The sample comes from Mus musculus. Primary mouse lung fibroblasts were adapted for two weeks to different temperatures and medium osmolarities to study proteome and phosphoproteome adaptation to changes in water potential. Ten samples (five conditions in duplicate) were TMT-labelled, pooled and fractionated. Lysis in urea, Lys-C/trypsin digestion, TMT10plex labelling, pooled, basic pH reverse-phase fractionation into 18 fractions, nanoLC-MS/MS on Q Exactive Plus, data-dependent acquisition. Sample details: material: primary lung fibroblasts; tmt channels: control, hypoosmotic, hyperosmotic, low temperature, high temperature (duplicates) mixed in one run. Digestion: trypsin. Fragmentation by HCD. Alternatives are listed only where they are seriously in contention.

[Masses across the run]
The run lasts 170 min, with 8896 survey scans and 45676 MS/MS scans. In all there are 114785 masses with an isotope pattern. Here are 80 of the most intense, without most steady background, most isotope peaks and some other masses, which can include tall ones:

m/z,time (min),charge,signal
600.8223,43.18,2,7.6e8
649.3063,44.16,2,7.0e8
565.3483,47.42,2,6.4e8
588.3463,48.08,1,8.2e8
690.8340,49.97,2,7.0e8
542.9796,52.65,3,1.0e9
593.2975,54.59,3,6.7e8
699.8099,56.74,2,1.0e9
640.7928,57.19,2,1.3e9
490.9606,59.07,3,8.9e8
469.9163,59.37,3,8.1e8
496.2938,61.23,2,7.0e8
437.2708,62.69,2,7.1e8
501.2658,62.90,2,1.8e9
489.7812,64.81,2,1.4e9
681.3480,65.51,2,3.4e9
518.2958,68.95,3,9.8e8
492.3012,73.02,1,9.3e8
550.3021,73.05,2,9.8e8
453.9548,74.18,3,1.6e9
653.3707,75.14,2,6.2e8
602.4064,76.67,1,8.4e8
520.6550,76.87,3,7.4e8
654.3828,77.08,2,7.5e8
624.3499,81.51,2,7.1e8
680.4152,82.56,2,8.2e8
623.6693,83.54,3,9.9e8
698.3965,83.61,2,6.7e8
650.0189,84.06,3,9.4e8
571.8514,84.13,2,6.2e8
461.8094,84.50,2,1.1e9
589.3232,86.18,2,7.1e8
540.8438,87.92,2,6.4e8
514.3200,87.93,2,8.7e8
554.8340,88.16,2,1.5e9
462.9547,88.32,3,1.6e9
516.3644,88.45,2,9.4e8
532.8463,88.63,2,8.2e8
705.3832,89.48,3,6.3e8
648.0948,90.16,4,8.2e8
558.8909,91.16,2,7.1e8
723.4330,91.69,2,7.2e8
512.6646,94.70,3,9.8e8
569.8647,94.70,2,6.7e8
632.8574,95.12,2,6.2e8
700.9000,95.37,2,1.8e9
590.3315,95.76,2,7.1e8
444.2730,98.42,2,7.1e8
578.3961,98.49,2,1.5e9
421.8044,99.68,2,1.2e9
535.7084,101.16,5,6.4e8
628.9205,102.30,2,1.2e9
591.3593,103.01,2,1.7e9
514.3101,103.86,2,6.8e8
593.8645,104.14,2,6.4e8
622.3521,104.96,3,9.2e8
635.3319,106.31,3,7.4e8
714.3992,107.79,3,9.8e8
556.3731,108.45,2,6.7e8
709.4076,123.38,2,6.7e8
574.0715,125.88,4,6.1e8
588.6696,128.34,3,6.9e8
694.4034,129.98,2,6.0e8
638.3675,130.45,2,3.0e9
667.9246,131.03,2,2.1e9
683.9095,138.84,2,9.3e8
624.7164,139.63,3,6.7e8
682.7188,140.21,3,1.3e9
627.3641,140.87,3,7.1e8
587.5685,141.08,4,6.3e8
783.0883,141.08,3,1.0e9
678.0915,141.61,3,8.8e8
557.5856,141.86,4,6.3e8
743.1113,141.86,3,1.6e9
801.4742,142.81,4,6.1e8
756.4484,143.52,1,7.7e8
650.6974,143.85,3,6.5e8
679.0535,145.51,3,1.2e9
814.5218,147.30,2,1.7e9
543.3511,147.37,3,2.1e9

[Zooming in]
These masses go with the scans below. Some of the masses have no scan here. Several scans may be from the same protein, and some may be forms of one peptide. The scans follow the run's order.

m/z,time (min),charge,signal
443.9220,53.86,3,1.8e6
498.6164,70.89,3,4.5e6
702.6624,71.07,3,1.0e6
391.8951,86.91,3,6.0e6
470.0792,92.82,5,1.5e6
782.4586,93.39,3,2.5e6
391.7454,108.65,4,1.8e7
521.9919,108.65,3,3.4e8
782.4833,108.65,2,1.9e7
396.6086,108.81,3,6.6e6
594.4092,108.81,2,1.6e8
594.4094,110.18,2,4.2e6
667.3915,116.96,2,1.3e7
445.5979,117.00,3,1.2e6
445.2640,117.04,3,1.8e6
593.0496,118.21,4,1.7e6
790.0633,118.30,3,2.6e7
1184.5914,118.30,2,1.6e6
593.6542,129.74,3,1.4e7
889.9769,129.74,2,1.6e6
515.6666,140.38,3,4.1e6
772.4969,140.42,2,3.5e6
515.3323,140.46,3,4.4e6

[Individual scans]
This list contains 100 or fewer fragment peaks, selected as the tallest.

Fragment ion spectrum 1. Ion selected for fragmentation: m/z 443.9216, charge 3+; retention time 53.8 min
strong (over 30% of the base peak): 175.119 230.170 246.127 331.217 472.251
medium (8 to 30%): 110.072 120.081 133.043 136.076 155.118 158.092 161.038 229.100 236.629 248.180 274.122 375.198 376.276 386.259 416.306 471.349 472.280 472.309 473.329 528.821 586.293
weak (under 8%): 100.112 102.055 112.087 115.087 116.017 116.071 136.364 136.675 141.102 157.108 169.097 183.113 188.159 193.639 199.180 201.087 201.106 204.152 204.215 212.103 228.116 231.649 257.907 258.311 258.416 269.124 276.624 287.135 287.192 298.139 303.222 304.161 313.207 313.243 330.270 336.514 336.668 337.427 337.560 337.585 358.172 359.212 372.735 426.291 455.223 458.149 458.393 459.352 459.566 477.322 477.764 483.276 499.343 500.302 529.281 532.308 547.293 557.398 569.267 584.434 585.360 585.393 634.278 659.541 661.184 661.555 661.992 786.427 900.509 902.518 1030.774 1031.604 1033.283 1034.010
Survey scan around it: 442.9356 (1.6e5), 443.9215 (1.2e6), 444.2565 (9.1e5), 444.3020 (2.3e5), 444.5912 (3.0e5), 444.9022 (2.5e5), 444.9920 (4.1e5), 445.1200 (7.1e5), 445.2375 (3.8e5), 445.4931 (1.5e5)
Assignments:
175.119	y1 +R
304.161	y2 +E
375.198	y3 +A
472.251	y4 +P
236.629	y4^2
586.293	y5 +N
472.280	y6^2 +K[TMT6plex]
528.821	y7^2 +I
585.360	y8^2 +L
274.122	b2 +C[Carbamidomethyl]L
372.735	b4^2 +IK[TMT6plex]
157.108	y1-18
158.092	y1-17
287.135	y2-17
358.172	y3-17
455.223	y4-17
228.116	y4-17^2
569.267	y5-17
133.043	a1
246.127	a2
359.212	a3
141.102	PA-28 internal
169.097	PA internal
201.087	AE internal
212.103	NP internal
298.139	PAE internal
471.349	IK[TMT6plex] internal
472.309	K[TMT6plex]N internal
584.434	LIK[TMT6plex] internal
585.393	IK[TMT6plex]N internal
102.055	E immonium
112.087	R-17 immonium
230.170	whole tag
Sequences that fit:
1. C[Carbamidomethyl]LIK[TMT6plex]NPAER [99%]
Source protein: Dual specificity mitogen-activated protein kinase kinase 1 (Map2k1, P31938) (or a close relative)

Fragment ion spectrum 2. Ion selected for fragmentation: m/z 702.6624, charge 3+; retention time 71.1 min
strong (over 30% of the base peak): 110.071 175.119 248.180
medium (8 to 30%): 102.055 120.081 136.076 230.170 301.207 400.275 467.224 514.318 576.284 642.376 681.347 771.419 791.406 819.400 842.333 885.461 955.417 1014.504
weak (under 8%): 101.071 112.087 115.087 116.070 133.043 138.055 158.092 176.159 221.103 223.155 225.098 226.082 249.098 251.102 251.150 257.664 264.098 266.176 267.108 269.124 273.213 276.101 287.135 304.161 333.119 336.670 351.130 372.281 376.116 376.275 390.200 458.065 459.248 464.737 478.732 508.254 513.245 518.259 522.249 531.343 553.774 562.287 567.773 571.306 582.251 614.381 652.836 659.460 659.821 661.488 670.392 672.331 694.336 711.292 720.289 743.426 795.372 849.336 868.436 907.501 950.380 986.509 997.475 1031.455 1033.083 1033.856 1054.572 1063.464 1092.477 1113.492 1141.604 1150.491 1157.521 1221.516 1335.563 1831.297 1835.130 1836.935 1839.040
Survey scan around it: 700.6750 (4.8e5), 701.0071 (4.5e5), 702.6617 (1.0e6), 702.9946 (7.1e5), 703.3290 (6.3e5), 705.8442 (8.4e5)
Assignments:
175.119	y1 +R
304.161	y2 +E
467.224	y3 +Y
582.251	y4 +D
711.292	y5 +E
842.333	y6 +M
955.417	y7 +L
1092.477	y8 +H
1221.516	y9 +E
1335.563	y10 +N
301.207	b1 +[TMT6plex]-A
400.275	b2 +V
514.318	b3 +N
642.376	b4 +Q
771.419	b5 +E
885.461	b6 +N
1014.504	b7 +E
576.284	b8^2 +H
158.092	y1-17
287.135	y2-17
868.436	b6-17
997.475	b7-17
567.773	b8-17^2
273.213	a1
372.281	a2
614.381	a4
743.426	a5
986.509	a7
223.155	HL-28 internal
249.098	EH-18 internal
251.150	HL internal
267.108	EH internal
376.116	MED internal
101.071	Q immonium
102.055	E immonium
110.071	H immonium
112.087	R-17 immonium
136.076	Y immonium
230.170	whole tag
Sequences that fit:
1. [TMT6plex]-AVNQENEHLMEDYER [99%]
Source protein: Alpha-actinin-4 (Actn4, P57780)

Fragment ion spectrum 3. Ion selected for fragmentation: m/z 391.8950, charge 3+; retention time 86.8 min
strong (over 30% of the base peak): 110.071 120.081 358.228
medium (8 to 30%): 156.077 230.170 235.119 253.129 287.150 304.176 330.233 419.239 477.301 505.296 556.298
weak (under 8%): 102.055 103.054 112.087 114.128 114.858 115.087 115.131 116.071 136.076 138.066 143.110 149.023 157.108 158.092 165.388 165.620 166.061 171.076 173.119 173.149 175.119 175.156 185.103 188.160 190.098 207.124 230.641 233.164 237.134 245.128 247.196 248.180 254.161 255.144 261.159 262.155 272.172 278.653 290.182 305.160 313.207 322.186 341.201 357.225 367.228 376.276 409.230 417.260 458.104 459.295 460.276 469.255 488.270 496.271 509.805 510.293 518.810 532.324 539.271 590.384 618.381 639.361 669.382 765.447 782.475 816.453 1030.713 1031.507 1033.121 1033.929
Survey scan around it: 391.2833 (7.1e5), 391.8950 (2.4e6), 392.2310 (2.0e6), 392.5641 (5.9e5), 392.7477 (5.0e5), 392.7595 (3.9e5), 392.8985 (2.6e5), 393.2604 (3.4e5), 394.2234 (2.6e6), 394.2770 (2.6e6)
Assignments:
156.077	y1 +H
253.129	y2 +P
409.230	y3 +R
556.298	y4 +F
278.653	y4^2
669.382	y5 +L
816.453	y6 +F
358.228	b1 +[TMT6plex]-Q
505.296	b2 +F
618.381	b3 +L
765.447	b4 +F
509.805	b6^2 +RP
138.066	y1-18
235.119	y2-18
539.271	y4-17
488.270	b2-17
330.233	a1
477.301	a2
590.384	a3
233.164	FL-28 internal
254.161	RP internal
261.159	FL internal
304.176	FR internal
417.260	LFR internal
110.071	H immonium
112.087	R-17 immonium
120.081	F immonium
230.170	whole tag
Sequences that fit:
1. [TMT6plex]-QFLFRPH [99%]
Source protein: Ubiquitin-like modifier-activating enzyme 6 (Uba6, Q8C7R4)

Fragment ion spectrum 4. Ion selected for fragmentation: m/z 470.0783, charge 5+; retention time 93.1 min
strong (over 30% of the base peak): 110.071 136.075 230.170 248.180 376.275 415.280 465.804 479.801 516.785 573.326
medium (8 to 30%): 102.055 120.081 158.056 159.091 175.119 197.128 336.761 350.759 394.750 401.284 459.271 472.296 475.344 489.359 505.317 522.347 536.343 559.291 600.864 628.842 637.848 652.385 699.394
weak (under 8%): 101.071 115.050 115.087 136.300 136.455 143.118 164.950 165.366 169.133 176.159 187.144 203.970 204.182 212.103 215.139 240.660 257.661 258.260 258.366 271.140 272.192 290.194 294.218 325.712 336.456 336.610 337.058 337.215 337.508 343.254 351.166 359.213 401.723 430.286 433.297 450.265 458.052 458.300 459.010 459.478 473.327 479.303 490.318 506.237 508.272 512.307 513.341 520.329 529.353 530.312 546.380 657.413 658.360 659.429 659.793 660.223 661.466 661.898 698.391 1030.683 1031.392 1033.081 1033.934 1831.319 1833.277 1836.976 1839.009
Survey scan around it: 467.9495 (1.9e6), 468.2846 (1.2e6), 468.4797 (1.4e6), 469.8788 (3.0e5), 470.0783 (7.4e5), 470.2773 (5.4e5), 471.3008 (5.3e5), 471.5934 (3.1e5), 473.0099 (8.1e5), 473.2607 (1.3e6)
Assignments:
376.275	y1 +K[TMT6plex]
394.750	y4^2 +QQR
459.271	y5^2 +E
516.785	y6^2 +D
573.326	y7^2 +L
637.848	y8^2 +E
294.218	b1^2 +[TMT6plex]-K[TMT6plex]
350.759	b2^2 +L
415.280	b3^2 +E
479.801	b4^2 +E
536.343	b5^2 +L
600.864	b6^2 +E
657.413	b7^2 +L
450.265	y5-18^2
508.272	y6-17^2
628.842	y8-18^2
101.071	Q immonium
102.055	E immonium
230.170	whole tag
Sequences that fit:
1. [TMT6plex]-K[TMT6plex]LEELELDEQQRK[TMT6plex] selected as M+1 [99%]
Source protein: Dual specificity mitogen-activated protein kinase kinase 1 (Map2k1, P31938)

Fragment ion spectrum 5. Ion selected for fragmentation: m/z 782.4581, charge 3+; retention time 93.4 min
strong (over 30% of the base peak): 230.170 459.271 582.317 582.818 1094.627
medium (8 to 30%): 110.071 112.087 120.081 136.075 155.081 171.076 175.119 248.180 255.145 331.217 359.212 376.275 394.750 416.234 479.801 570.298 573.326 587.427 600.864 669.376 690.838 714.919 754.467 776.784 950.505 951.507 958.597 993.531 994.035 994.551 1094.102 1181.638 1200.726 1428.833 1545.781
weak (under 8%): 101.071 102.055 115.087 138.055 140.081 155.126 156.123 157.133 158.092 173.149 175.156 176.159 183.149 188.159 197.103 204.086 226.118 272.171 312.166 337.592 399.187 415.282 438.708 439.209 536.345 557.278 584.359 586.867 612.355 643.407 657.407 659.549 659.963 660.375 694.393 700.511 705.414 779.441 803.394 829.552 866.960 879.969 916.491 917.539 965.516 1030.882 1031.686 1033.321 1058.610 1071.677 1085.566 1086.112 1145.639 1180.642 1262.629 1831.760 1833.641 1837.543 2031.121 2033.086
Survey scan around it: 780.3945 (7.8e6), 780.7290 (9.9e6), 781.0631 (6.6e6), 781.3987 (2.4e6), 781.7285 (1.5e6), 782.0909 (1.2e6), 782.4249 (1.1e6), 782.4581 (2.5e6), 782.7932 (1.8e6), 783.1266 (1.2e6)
Assignments:
376.275	y1 +K[TMT6plex]
394.750	y4^2 +QQR
917.539	y5 +E
459.271	y5^2
1145.639	y7 +LD
573.326	y7^2
694.393	y9^2 +LE
879.969	y12^2 +LEE
587.427	b1 +[TMT6plex]-K[TMT6plex]
700.511	b2 +L
829.552	b3 +E
415.282	b3^2
958.597	b4 +E
479.801	b4^2
1071.677	b5 +L
536.345	b5^2
1200.726	b6 +E
600.864	b6^2
657.407	b7^2 +L
1428.833	b8 +D
714.919	b8^2
779.441	b9^2 +E
643.407	y3-17
776.784	p-17^3
101.071	Q immonium
102.055	E immonium
112.087	R-17 immonium
230.170	whole tag
Sequences that fit:
1. [TMT6plex]-K[TMT6plex]LEELELDEQQRK[TMT6plex] [99%]
Source protein: Dual specificity mitogen-activated protein kinase kinase 1 (Map2k1, P31938)

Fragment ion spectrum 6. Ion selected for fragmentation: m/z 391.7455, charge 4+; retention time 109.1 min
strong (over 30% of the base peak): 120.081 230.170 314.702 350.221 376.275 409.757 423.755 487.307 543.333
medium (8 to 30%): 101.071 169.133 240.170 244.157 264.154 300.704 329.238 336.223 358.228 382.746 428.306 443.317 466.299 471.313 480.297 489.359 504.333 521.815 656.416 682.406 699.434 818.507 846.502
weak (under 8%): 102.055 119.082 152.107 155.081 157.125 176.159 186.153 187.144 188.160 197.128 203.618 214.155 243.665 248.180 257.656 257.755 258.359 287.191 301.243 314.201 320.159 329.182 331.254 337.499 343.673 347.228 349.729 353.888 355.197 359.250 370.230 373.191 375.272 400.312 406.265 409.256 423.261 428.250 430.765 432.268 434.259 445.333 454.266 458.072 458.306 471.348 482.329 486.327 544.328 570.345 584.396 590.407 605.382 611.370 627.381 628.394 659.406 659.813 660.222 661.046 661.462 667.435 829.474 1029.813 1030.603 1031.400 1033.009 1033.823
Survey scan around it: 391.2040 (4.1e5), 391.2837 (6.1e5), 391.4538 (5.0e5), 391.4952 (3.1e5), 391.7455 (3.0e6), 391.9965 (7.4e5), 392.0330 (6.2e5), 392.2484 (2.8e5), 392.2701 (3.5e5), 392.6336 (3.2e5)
Assignments:
376.275	y1 +K[TMT6plex]
504.333	y2 +Q
605.382	y3 +T
628.394	b3 +[TMT6plex]-RLE
314.702	b3^2
699.434	b4 +A
350.221	b4^2
846.502	b5 +F
423.755	b5^2
480.297	b6^2 +L
359.250	y1-17
486.327	y2-18
487.307	y2-17
244.157	y2-17^2
482.329	b2-17
611.370	b3-17
682.406	b4-17
829.474	b5-17
521.815	b7-18^2
818.507	a5
101.071	Q immonium
102.055	E immonium
120.081	F immonium
230.170	whole tag
Sequences that fit:
1. [TMT6plex]-RLEAFLTQK[TMT6plex] [99%]
Source protein: Dual specificity mitogen-activated protein kinase kinase 1 (Map2k1, P31938) (or a close relative)

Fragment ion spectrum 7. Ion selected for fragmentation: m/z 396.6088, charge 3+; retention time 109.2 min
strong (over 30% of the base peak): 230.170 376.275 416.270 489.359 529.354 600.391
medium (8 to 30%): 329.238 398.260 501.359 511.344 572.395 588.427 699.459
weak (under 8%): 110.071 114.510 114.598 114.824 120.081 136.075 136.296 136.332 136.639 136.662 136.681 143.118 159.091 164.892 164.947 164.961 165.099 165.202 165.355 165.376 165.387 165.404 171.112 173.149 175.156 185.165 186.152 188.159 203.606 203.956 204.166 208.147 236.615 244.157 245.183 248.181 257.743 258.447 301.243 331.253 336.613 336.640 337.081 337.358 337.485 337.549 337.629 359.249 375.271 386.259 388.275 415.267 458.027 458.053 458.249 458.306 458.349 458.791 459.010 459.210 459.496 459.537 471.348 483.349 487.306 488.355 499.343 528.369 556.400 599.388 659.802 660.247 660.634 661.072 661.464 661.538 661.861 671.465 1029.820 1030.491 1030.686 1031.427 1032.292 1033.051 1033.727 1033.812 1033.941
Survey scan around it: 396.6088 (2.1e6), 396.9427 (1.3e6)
Assignments:
376.275	y1 +K[TMT6plex]
489.359	y2 +I
245.183	y2^2
588.427	y3 +V
329.238	b1 +[TMT6plex]-V
416.270	b2 +S
529.354	b3 +I
600.391	b4 +A
699.459	b5 +V
359.249	y1-17
471.348	y2-18
398.260	b2-18
511.344	b3-18
301.243	a1
388.275	a2
501.359	a3
572.395	a4
671.465	a5
143.118	AV-28 internal
171.112	AV internal
230.170	whole tag
Sequences that fit:
1. [TMT6plex]-VSIAVIK[TMT6plex] [98%]
Source protein: Dual specificity mitogen-activated protein kinase kinase 1 (Map2k1, P31938)

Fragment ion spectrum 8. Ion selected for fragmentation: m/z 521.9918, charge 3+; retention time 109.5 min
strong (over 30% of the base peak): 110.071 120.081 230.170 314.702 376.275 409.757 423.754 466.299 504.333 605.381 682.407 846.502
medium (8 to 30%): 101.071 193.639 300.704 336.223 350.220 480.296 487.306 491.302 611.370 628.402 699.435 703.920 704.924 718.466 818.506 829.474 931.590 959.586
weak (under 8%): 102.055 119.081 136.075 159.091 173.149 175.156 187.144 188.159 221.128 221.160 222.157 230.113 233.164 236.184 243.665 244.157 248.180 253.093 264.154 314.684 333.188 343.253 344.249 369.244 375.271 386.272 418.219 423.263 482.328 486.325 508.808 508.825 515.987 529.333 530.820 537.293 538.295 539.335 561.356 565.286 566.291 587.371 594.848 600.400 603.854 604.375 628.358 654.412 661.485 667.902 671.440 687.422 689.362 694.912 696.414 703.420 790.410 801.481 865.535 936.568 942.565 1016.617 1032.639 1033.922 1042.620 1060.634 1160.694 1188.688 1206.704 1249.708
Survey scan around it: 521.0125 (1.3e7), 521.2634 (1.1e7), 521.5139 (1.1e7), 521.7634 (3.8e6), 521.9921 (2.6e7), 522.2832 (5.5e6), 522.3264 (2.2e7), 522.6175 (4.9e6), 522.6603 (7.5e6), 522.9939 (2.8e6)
Same neutral mass as scan 6, at another charge and at about the same time. Shared peaks include scan 6's b4, b4^2, b5, b5^2, b6^2, y1, y2 and y3.
Assignments:
376.275	y1 +K[TMT6plex]
504.333	y2 +Q
605.381	y3 +T
718.466	y4 +L
865.535	y5 +F
936.568	y6 +A
386.272	b1 +[TMT6plex]-R
193.639	b1^2
628.402	b3 +LE
314.702	b3^2
699.435	b4 +A
350.220	b4^2
846.502	b5 +F
423.754	b5^2
959.586	b6 +L
480.296	b6^2
1060.634	b7 +T
530.820	b7^2
1188.688	b8 +Q
594.848	b8^2
486.325	y2-18
487.306	y2-17
244.157	y2-17^2
587.371	y3-18
1160.694	y8-18
482.328	b2-17
611.370	b3-17
682.407	b4-17
829.474	b5-17
942.565	b6-17
1042.620	b7-18
600.400	a3
671.440	a4
818.506	a5
931.590	a6
1032.639	a7
515.987	p-18^3
230.113	TQ internal
101.071	Q immonium
102.055	E immonium
120.081	F immonium
230.170	whole tag
Sequences that fit:
1. [TMT6plex]-RLEAFLTQK[TMT6plex] [99%]
Source protein: Dual specificity mitogen-activated protein kinase kinase 1 (Map2k1, P31938) (or a close relative)

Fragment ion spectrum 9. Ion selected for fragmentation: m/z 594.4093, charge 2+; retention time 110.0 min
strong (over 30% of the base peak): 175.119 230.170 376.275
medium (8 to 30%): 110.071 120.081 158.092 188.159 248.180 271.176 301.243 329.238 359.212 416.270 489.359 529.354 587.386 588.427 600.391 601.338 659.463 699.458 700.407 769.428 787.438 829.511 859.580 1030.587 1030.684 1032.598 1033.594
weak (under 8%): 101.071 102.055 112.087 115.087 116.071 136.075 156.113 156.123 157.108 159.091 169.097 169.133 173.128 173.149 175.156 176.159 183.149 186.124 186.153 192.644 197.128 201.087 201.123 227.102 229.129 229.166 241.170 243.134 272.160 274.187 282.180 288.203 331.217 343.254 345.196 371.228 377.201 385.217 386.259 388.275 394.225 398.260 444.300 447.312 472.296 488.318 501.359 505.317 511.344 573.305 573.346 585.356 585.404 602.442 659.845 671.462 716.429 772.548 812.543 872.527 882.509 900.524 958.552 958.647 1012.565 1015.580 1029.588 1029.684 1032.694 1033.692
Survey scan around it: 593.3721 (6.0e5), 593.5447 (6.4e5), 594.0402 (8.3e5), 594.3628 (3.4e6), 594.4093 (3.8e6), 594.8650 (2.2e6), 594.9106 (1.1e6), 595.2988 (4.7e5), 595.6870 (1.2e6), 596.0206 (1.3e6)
The same neutral mass as scan 7, at another charge. Recurring here: scan 7's b1, b2, b3, b4, b5, y1, y2 and y3.
Assignments:
376.275	y1 +K[TMT6plex]
489.359	y2 +I
588.427	y3 +V
659.463	y4 +A
772.548	y5 +I
859.580	y6 +S
329.238	b1 +[TMT6plex]-V
416.270	b2 +S
529.354	b3 +I
600.391	b4 +A
699.458	b5 +V
812.543	b6 +I
398.260	b2-18
511.344	b3-18
301.243	a1
388.275	a2
501.359	a3
671.462	a5
585.404	p-18^2
272.160	SIA internal
371.228	SIAV internal
230.170	whole tag
Sequences that fit:
1. [TMT6plex]-VSIAVIK[TMT6plex] [99%]
Source protein: Dual specificity mitogen-activated protein kinase kinase 1 (Map2k1, P31938)
Looks chimeric with: [TMT6plex]-ELEVSILR (2+), giving y1 175.119, y2 288.203, b2 472.296, y4 488.318, y5 587.386, b3 601.338, b4 700.407, y6 716.429, b5 787.438, y7 829.511, b6 900.524

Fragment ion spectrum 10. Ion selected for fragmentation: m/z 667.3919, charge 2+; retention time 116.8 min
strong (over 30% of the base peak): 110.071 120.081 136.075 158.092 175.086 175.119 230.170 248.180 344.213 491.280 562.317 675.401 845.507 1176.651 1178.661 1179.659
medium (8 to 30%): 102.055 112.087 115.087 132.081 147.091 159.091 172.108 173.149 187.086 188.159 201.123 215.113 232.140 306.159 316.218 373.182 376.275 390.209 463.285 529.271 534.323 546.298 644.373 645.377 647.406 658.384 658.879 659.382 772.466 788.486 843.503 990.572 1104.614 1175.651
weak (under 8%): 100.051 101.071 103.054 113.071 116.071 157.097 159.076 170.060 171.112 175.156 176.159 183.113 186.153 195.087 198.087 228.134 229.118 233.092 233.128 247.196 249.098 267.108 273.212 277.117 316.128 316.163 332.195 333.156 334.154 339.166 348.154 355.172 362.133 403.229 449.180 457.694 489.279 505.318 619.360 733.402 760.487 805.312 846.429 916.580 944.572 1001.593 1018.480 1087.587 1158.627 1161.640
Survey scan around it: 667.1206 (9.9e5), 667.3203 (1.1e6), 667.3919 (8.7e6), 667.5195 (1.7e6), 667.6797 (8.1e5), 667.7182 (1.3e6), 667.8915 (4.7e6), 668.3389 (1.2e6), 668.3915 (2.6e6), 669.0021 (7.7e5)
Assignments:
175.119	y1 +R
232.140	y2 +G
390.209	y4 +GT
489.279	y5 +V
546.298	y6 +G
659.382	y7 +L
772.466	y8 +L
843.503	y9 +A
990.572	y10 +F
344.213	b1 +[TMT6plex]-N
491.280	b2 +F
562.317	b3 +A
675.401	b4 +L
788.486	b5 +L
845.507	b6 +G
944.572	b7 +V
1001.593	b8 +G
158.092	y1-17
215.113	y2-17
316.163	y3-17
373.182	y4-17
529.271	y6-17
316.218	a1
463.285	a2
534.323	a3
647.406	a4
760.487	a5
916.580	a7
658.384	p-18^2
658.879	p-17^2
157.097	GV internal
159.076	GT internal
171.112	LG internal
332.195	FAL internal
112.087	R-17 immonium
120.081	F immonium
230.170	whole tag
Sequences that fit:
1. [TMT6plex]-NFALLGVGTGR [99%]
Source protein: Ubiquitin-like modifier-activating enzyme 6 (Uba6, Q8C7R4)

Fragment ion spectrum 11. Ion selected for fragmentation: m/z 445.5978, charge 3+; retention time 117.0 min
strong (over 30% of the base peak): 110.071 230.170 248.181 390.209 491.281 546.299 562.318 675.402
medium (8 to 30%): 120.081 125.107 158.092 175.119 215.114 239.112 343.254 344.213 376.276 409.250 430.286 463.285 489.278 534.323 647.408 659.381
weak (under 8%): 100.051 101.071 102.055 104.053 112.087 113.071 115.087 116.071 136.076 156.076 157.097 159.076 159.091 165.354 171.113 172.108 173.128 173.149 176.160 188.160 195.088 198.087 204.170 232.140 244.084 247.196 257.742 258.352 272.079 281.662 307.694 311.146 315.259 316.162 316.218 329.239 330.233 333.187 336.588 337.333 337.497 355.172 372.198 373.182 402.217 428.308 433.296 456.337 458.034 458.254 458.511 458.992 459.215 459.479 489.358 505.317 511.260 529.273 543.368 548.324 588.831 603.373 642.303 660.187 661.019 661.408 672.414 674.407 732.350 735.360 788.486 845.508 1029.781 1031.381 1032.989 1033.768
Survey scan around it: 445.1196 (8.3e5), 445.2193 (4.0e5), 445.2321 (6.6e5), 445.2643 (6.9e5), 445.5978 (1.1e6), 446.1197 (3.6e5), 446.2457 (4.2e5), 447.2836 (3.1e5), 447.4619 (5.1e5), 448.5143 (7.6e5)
Assignments:
175.119	y1 +R
232.140	y2 +G
333.187	y3 +T
390.209	y4 +G
489.278	y5 +V
546.299	y6 +G
659.381	y7 +L
344.213	b1 +[TMT6plex]-N
491.281	b2 +F
562.318	b3 +A
675.402	b4 +L
788.486	b5 +L
845.508	b6 +G
158.092	y1-17
215.114	y2-17
316.162	y3-17
372.198	y4-18
373.182	y4-17
529.273	y6-17
316.218	a1
463.285	a2
534.323	a3
647.408	a4
157.097	GV internal
159.076	GT internal
171.113	LG internal
112.087	R-17 immonium
120.081	F immonium
230.170	whole tag
Sequences that fit:
1. [TMT6plex]-NFALLGVGTGR selected as M+1 [99%]
Source protein: Ubiquitin-like modifier-activating enzyme 6 (Uba6, Q8C7R4)

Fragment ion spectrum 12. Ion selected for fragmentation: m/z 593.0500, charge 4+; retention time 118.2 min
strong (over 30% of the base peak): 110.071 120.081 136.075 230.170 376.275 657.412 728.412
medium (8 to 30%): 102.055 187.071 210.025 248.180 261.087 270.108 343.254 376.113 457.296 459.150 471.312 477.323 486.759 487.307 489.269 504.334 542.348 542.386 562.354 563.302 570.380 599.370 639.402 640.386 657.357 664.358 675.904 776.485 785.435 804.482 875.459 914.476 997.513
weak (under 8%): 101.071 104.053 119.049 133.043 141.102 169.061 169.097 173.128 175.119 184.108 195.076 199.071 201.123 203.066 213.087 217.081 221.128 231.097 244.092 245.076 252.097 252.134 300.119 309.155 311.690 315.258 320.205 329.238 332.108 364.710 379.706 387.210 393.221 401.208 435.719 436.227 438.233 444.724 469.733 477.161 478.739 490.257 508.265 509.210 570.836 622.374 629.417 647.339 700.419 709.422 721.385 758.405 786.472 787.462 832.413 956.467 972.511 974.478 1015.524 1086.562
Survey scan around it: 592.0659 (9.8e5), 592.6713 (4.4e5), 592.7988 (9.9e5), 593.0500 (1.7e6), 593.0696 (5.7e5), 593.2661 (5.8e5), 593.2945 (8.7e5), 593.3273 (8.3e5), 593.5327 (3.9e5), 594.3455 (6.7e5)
Assignments:
376.275	y1 +K[TMT6plex]
477.323	y2 +T
640.386	y3 +Y
329.238	b1 +[TMT6plex]-V
489.269	b2 +C[Carbamidomethyl]
657.357	b4 +PA
758.405	b5 +T
974.478	b7 +ES
622.374	y3-18
311.690	y3-18^2
956.467	b7-18
332.108	SDE internal
102.055	E immonium
120.081	F immonium
133.043	C(cam) immonium
136.075	Y immonium
230.170	whole tag
Sequences that fit:
1. [TMT6plex]-VC[Carbamidomethyl]PATESIYSDEFYTK[TMT6plex] selected as M+1 [99%]
Source protein: Ubiquitin-like modifier-activating enzyme 6 (Uba6, Q8C7R4)

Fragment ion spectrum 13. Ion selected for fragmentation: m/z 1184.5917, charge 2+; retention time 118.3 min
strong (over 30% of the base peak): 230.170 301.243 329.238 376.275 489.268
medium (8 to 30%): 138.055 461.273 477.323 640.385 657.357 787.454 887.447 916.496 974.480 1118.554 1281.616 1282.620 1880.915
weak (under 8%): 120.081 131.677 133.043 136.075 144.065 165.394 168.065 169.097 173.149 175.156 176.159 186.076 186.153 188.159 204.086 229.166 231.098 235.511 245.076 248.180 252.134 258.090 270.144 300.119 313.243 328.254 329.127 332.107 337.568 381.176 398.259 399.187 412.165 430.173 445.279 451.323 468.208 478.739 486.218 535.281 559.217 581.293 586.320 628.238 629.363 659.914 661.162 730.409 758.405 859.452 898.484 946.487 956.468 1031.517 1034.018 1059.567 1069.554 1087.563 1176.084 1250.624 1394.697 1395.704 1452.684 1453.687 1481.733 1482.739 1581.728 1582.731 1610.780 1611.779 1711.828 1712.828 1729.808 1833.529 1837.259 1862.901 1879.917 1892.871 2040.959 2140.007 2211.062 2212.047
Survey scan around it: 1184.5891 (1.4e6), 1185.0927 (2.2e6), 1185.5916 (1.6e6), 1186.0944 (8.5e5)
Assignments:
376.275	y1 +K[TMT6plex]
477.323	y2 +T
640.385	y3 +Y
787.454	y4 +F
916.496	y5 +E
1031.517	y6 +D
1118.554	y7 +S
1281.616	y8 +Y
1394.697	y9 +I
1481.733	y10 +S
1610.780	y11 +E
1711.828	y12 +T
1879.917	y14 +PA
329.238	b1 +[TMT6plex]-V
489.268	b2 +C[Carbamidomethyl]
586.320	b3 +P
657.357	b4 +A
758.405	b5 +T
887.447	b6 +E
974.480	b7 +S
1087.563	b8 +I
1250.624	b9 +Y
1452.684	b11 +SD
1581.728	b12 +E
898.484	y5-18
1862.901	y14-17
956.468	b7-18
1069.554	b8-18
301.243	a1
461.273	a2
629.363	a4
730.409	a5
859.452	a6
946.487	a7
1059.567	a8
1176.084	p-17^2
169.097	PA internal
231.098	TE internal
245.076	DE internal
252.134	PAT-18 internal
258.090	C[Carbamidomethyl]P internal
270.144	PAT internal
329.127	C[Carbamidomethyl]PA internal
332.107	SDE internal
399.187	PATE internal
430.173	C[Carbamidomethyl]PAT internal
486.218	PATES internal
120.081	F immonium
133.043	C(cam) immonium
136.075	Y immonium
230.170	whole tag
1282.620	y8+i
1453.687	b11+i
1482.739	y10+i
1582.731	b12+i
1611.779	y11+i
1712.828	y12+i
Sequences that fit:
1. [TMT6plex]-VC[Carbamidomethyl]PATESIYSDEFYTK[TMT6plex] [99%]
Source protein: Ubiquitin-like modifier-activating enzyme 6 (Uba6, Q8C7R4)

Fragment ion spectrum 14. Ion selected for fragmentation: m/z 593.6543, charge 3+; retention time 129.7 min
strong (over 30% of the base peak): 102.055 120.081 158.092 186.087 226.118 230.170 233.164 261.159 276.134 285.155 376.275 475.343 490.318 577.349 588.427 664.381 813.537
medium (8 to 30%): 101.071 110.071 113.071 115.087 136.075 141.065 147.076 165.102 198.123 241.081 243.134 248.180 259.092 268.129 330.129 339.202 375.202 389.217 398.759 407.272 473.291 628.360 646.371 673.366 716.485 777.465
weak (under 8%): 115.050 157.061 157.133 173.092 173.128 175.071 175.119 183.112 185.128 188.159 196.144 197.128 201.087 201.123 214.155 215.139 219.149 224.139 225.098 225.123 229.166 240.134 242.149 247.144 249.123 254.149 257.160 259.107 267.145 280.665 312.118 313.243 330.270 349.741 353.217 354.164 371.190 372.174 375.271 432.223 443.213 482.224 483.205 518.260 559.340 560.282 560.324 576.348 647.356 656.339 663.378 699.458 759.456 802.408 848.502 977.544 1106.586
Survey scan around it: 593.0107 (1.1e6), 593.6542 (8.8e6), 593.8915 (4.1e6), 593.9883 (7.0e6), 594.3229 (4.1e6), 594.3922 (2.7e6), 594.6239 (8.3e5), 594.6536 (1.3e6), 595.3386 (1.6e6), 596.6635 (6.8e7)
Assignments:
376.275	y1 +K[TMT6plex]
490.318	y2 +N
577.349	y3 +S
664.381	y4 +S
777.465	y5 +L
848.502	y6 +A
977.544	y7 +E
1106.586	y8 +E
186.087	b2 +NA
285.155	b3 +V
432.223	b4 +F
560.282	b5 +Q
673.366	b6 +L
802.408	b7 +E
473.291	y2-17
559.340	y3-18
560.324	y3-17
280.665	y3-17^2
646.371	y4-18
647.356	y4-17
759.456	y5-18
267.145	b3-18
268.129	b3-17
656.339	b6-17
158.092	a2
257.160	a3
147.076	SS-28 internal
157.061	SS-18 internal
157.133	AL-28 internal
173.092	EA-28 internal
173.128	LS-28 internal
175.071	SS internal
183.112	LS-18 internal
185.128	AL internal
201.087	EA internal
201.123	LS internal
214.155	QL-28 internal
215.139	LE-28 internal
219.149	VF-28 internal
225.123	LE-18 internal
241.081	EE-18 internal
242.149	QL internal
243.134	LE internal
247.144	VF internal
259.092	EE internal
276.134	FQ internal
312.118	EEA-18 internal
330.129	EEA internal
354.164	LEE-18 internal
371.190	QLE internal
372.174	LEE internal
375.202	VFQ internal
389.217	FQL internal
443.213	LEEA internal
518.260	FQLE internal
101.071	Q immonium
102.055	E immonium
120.081	F immonium
230.170	whole tag
Sequences that fit:
1. NAVFQLEEALSSNK[TMT6plex] [99%]
Source protein: Ubiquitin-like modifier-activating enzyme 6 (Uba6, Q8C7R4)

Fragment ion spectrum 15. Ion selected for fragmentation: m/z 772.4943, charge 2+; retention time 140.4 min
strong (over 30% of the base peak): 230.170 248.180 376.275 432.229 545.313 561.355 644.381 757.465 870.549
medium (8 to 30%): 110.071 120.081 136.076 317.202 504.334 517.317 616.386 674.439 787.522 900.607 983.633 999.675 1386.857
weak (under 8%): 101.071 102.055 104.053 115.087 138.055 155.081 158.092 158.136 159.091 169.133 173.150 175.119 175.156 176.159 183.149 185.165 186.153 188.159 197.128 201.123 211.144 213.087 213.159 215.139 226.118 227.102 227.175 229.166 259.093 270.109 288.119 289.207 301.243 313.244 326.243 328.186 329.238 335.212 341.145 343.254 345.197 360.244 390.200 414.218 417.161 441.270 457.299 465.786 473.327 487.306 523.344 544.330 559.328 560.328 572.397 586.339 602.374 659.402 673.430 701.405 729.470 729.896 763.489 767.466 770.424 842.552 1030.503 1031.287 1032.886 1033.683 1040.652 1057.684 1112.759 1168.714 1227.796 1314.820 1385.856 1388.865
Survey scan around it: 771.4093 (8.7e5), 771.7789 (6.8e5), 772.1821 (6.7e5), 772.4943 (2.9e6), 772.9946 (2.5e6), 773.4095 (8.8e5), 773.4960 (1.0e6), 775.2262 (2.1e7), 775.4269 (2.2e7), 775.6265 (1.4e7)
Assignments:
376.275	y1 +K[TMT6plex]
504.334	y2 +Q
561.355	y3 +G
674.439	y4 +L
787.522	y5 +L
900.607	y6 +L
999.675	y7 +V
1112.759	y8 +I
1227.796	y9 +D
317.202	b1 +[TMT6plex]-S
432.229	b2 +D
545.313	b3 +I
644.381	b4 +V
757.465	b5 +L
870.549	b6 +L
983.633	b7 +L
1040.652	b8 +G
1168.714	b9 +Q
487.306	y2-17
544.330	y3-17
414.218	b2-18
289.207	a1
517.317	a3
616.386	a4
729.470	a5
842.552	a6
763.489	p-18^2
185.165	IV-28 internal
213.159	IV internal
227.175	LL internal
326.243	IVL internal
328.186	DIV internal
441.270	DIVL internal
101.071	Q immonium
230.170	whole tag
Sequences that fit:
1. [TMT6plex]-SDIVLLLGQK[TMT6plex] [99%]
Source protein: Tyrosine-protein kinase Fer (Fer, P70451)

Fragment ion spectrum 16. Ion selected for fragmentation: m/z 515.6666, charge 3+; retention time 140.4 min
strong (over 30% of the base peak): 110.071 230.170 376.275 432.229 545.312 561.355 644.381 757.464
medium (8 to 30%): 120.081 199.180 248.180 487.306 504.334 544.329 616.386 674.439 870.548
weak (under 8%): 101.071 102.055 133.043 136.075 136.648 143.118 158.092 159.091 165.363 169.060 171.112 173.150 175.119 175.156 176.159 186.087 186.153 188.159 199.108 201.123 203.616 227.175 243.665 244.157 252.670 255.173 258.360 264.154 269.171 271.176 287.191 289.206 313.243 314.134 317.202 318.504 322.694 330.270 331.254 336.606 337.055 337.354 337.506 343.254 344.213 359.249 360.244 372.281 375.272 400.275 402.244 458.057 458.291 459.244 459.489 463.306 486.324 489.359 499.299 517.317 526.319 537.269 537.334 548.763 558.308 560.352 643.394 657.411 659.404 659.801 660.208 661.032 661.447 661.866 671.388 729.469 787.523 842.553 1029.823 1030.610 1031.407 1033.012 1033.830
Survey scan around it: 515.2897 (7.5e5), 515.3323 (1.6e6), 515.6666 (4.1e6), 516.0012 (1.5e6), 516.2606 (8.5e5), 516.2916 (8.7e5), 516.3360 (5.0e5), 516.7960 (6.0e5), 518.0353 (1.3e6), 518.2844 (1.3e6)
Assignments:
376.275	y1 +K[TMT6plex]
504.334	y2 +Q
252.670	y2^2
561.355	y3 +G
674.439	y4 +L
787.523	y5 +L
317.202	b1 +[TMT6plex]-S
432.229	b2 +D
545.312	b3 +I
644.381	b4 +V
757.464	b5 +L
870.548	b6 +L
359.249	y1-17
486.324	y2-18
487.306	y2-17
244.157	y2-17^2
544.329	y3-17
657.411	y4-17
289.206	a1
517.317	a3
616.386	a4
729.469	a5
842.553	a6
143.118	LG-28 internal
158.092	GQ-28 internal
171.112	LG internal
186.087	GQ internal
199.180	LL-28 internal
227.175	LL internal
101.071	Q immonium
230.170	whole tag
Sequences that fit:
1. [TMT6plex]-SDIVLLLGQK[TMT6plex] selected as M+1 [99%]
Source protein: Tyrosine-protein kinase Fer (Fer, P70451)

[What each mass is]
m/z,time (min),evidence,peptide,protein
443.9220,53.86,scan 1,C[Carbamidomethyl]LIK[TMT6plex]NPAER,Map2k1 (or a close relative)
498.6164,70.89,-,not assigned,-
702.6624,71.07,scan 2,[TMT6plex]-AVNQENEHLMEDYER,Actn4
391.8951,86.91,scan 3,[TMT6plex]-QFLFRPH,Uba6
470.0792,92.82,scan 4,[TMT6plex]-K[TMT6plex]LEELELDEQQRK[TMT6plex] selected as M+1,Map2k1
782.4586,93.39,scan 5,[TMT6plex]-K[TMT6plex]LEELELDEQQRK[TMT6plex],Map2k1
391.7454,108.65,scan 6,[TMT6plex]-RLEAFLTQK[TMT6plex],Map2k1 (or a close relative)
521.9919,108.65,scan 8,[TMT6plex]-RLEAFLTQK[TMT6plex],Map2k1 (or a close relative)
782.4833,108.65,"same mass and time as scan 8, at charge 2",[TMT6plex]-RLEAFLTQK[TMT6plex],Map2k1 (or a close relative)
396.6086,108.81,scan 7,[TMT6plex]-VSIAVIK[TMT6plex],Map2k1
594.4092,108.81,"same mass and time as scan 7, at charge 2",[TMT6plex]-VSIAVIK[TMT6plex],Map2k1
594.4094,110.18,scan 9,[TMT6plex]-VSIAVIK[TMT6plex],Map2k1
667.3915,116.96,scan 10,[TMT6plex]-NFALLGVGTGR,Uba6
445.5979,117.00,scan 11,[TMT6plex]-NFALLGVGTGR selected as M+1,Uba6
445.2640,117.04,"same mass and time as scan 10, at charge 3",[TMT6plex]-NFALLGVGTGR,Uba6
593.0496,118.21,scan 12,[TMT6plex]-VC[Carbamidomethyl]PATESIYSDEFYTK[TMT6plex] selected as M+1,Uba6
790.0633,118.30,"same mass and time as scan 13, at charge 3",[TMT6plex]-VC[Carbamidomethyl]PATESIYSDEFYTK[TMT6plex],Uba6
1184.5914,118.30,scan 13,[TMT6plex]-VC[Carbamidomethyl]PATESIYSDEFYTK[TMT6plex],Uba6
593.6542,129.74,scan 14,NAVFQLEEALSSNK[TMT6plex],Uba6
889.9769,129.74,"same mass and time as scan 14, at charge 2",NAVFQLEEALSSNK[TMT6plex],Uba6
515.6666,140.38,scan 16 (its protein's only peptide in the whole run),[TMT6plex]-SDIVLLLGQK[TMT6plex] selected as M+1,Fer (rests on one peptide)
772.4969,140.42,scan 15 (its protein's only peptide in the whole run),[TMT6plex]-SDIVLLLGQK[TMT6plex],Fer (rests on one peptide)
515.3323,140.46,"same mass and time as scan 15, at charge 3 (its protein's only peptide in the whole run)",[TMT6plex]-SDIVLLLGQK[TMT6plex],Fer (rests on one peptide)

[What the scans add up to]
- Scans 1, 4, 5, 6, 7, 8 and 9: 4 peptides of Dual specificity mitogen-activated protein kinase kinase 1 (Map2k1, P31938). These scans cover residues 36-57, 169-175 and 341-349 of its 393 residues. 2 of the peptides could also come from a close relative.
- Scans 3, 10, 11, 12, 13 and 14: 4 peptides of Ubiquitin-like modifier-activating enzyme 6 (Uba6, Q8C7R4). These scans cover residues 478-488, 509-515, 545-560 and 823-836 of its 1053 residues.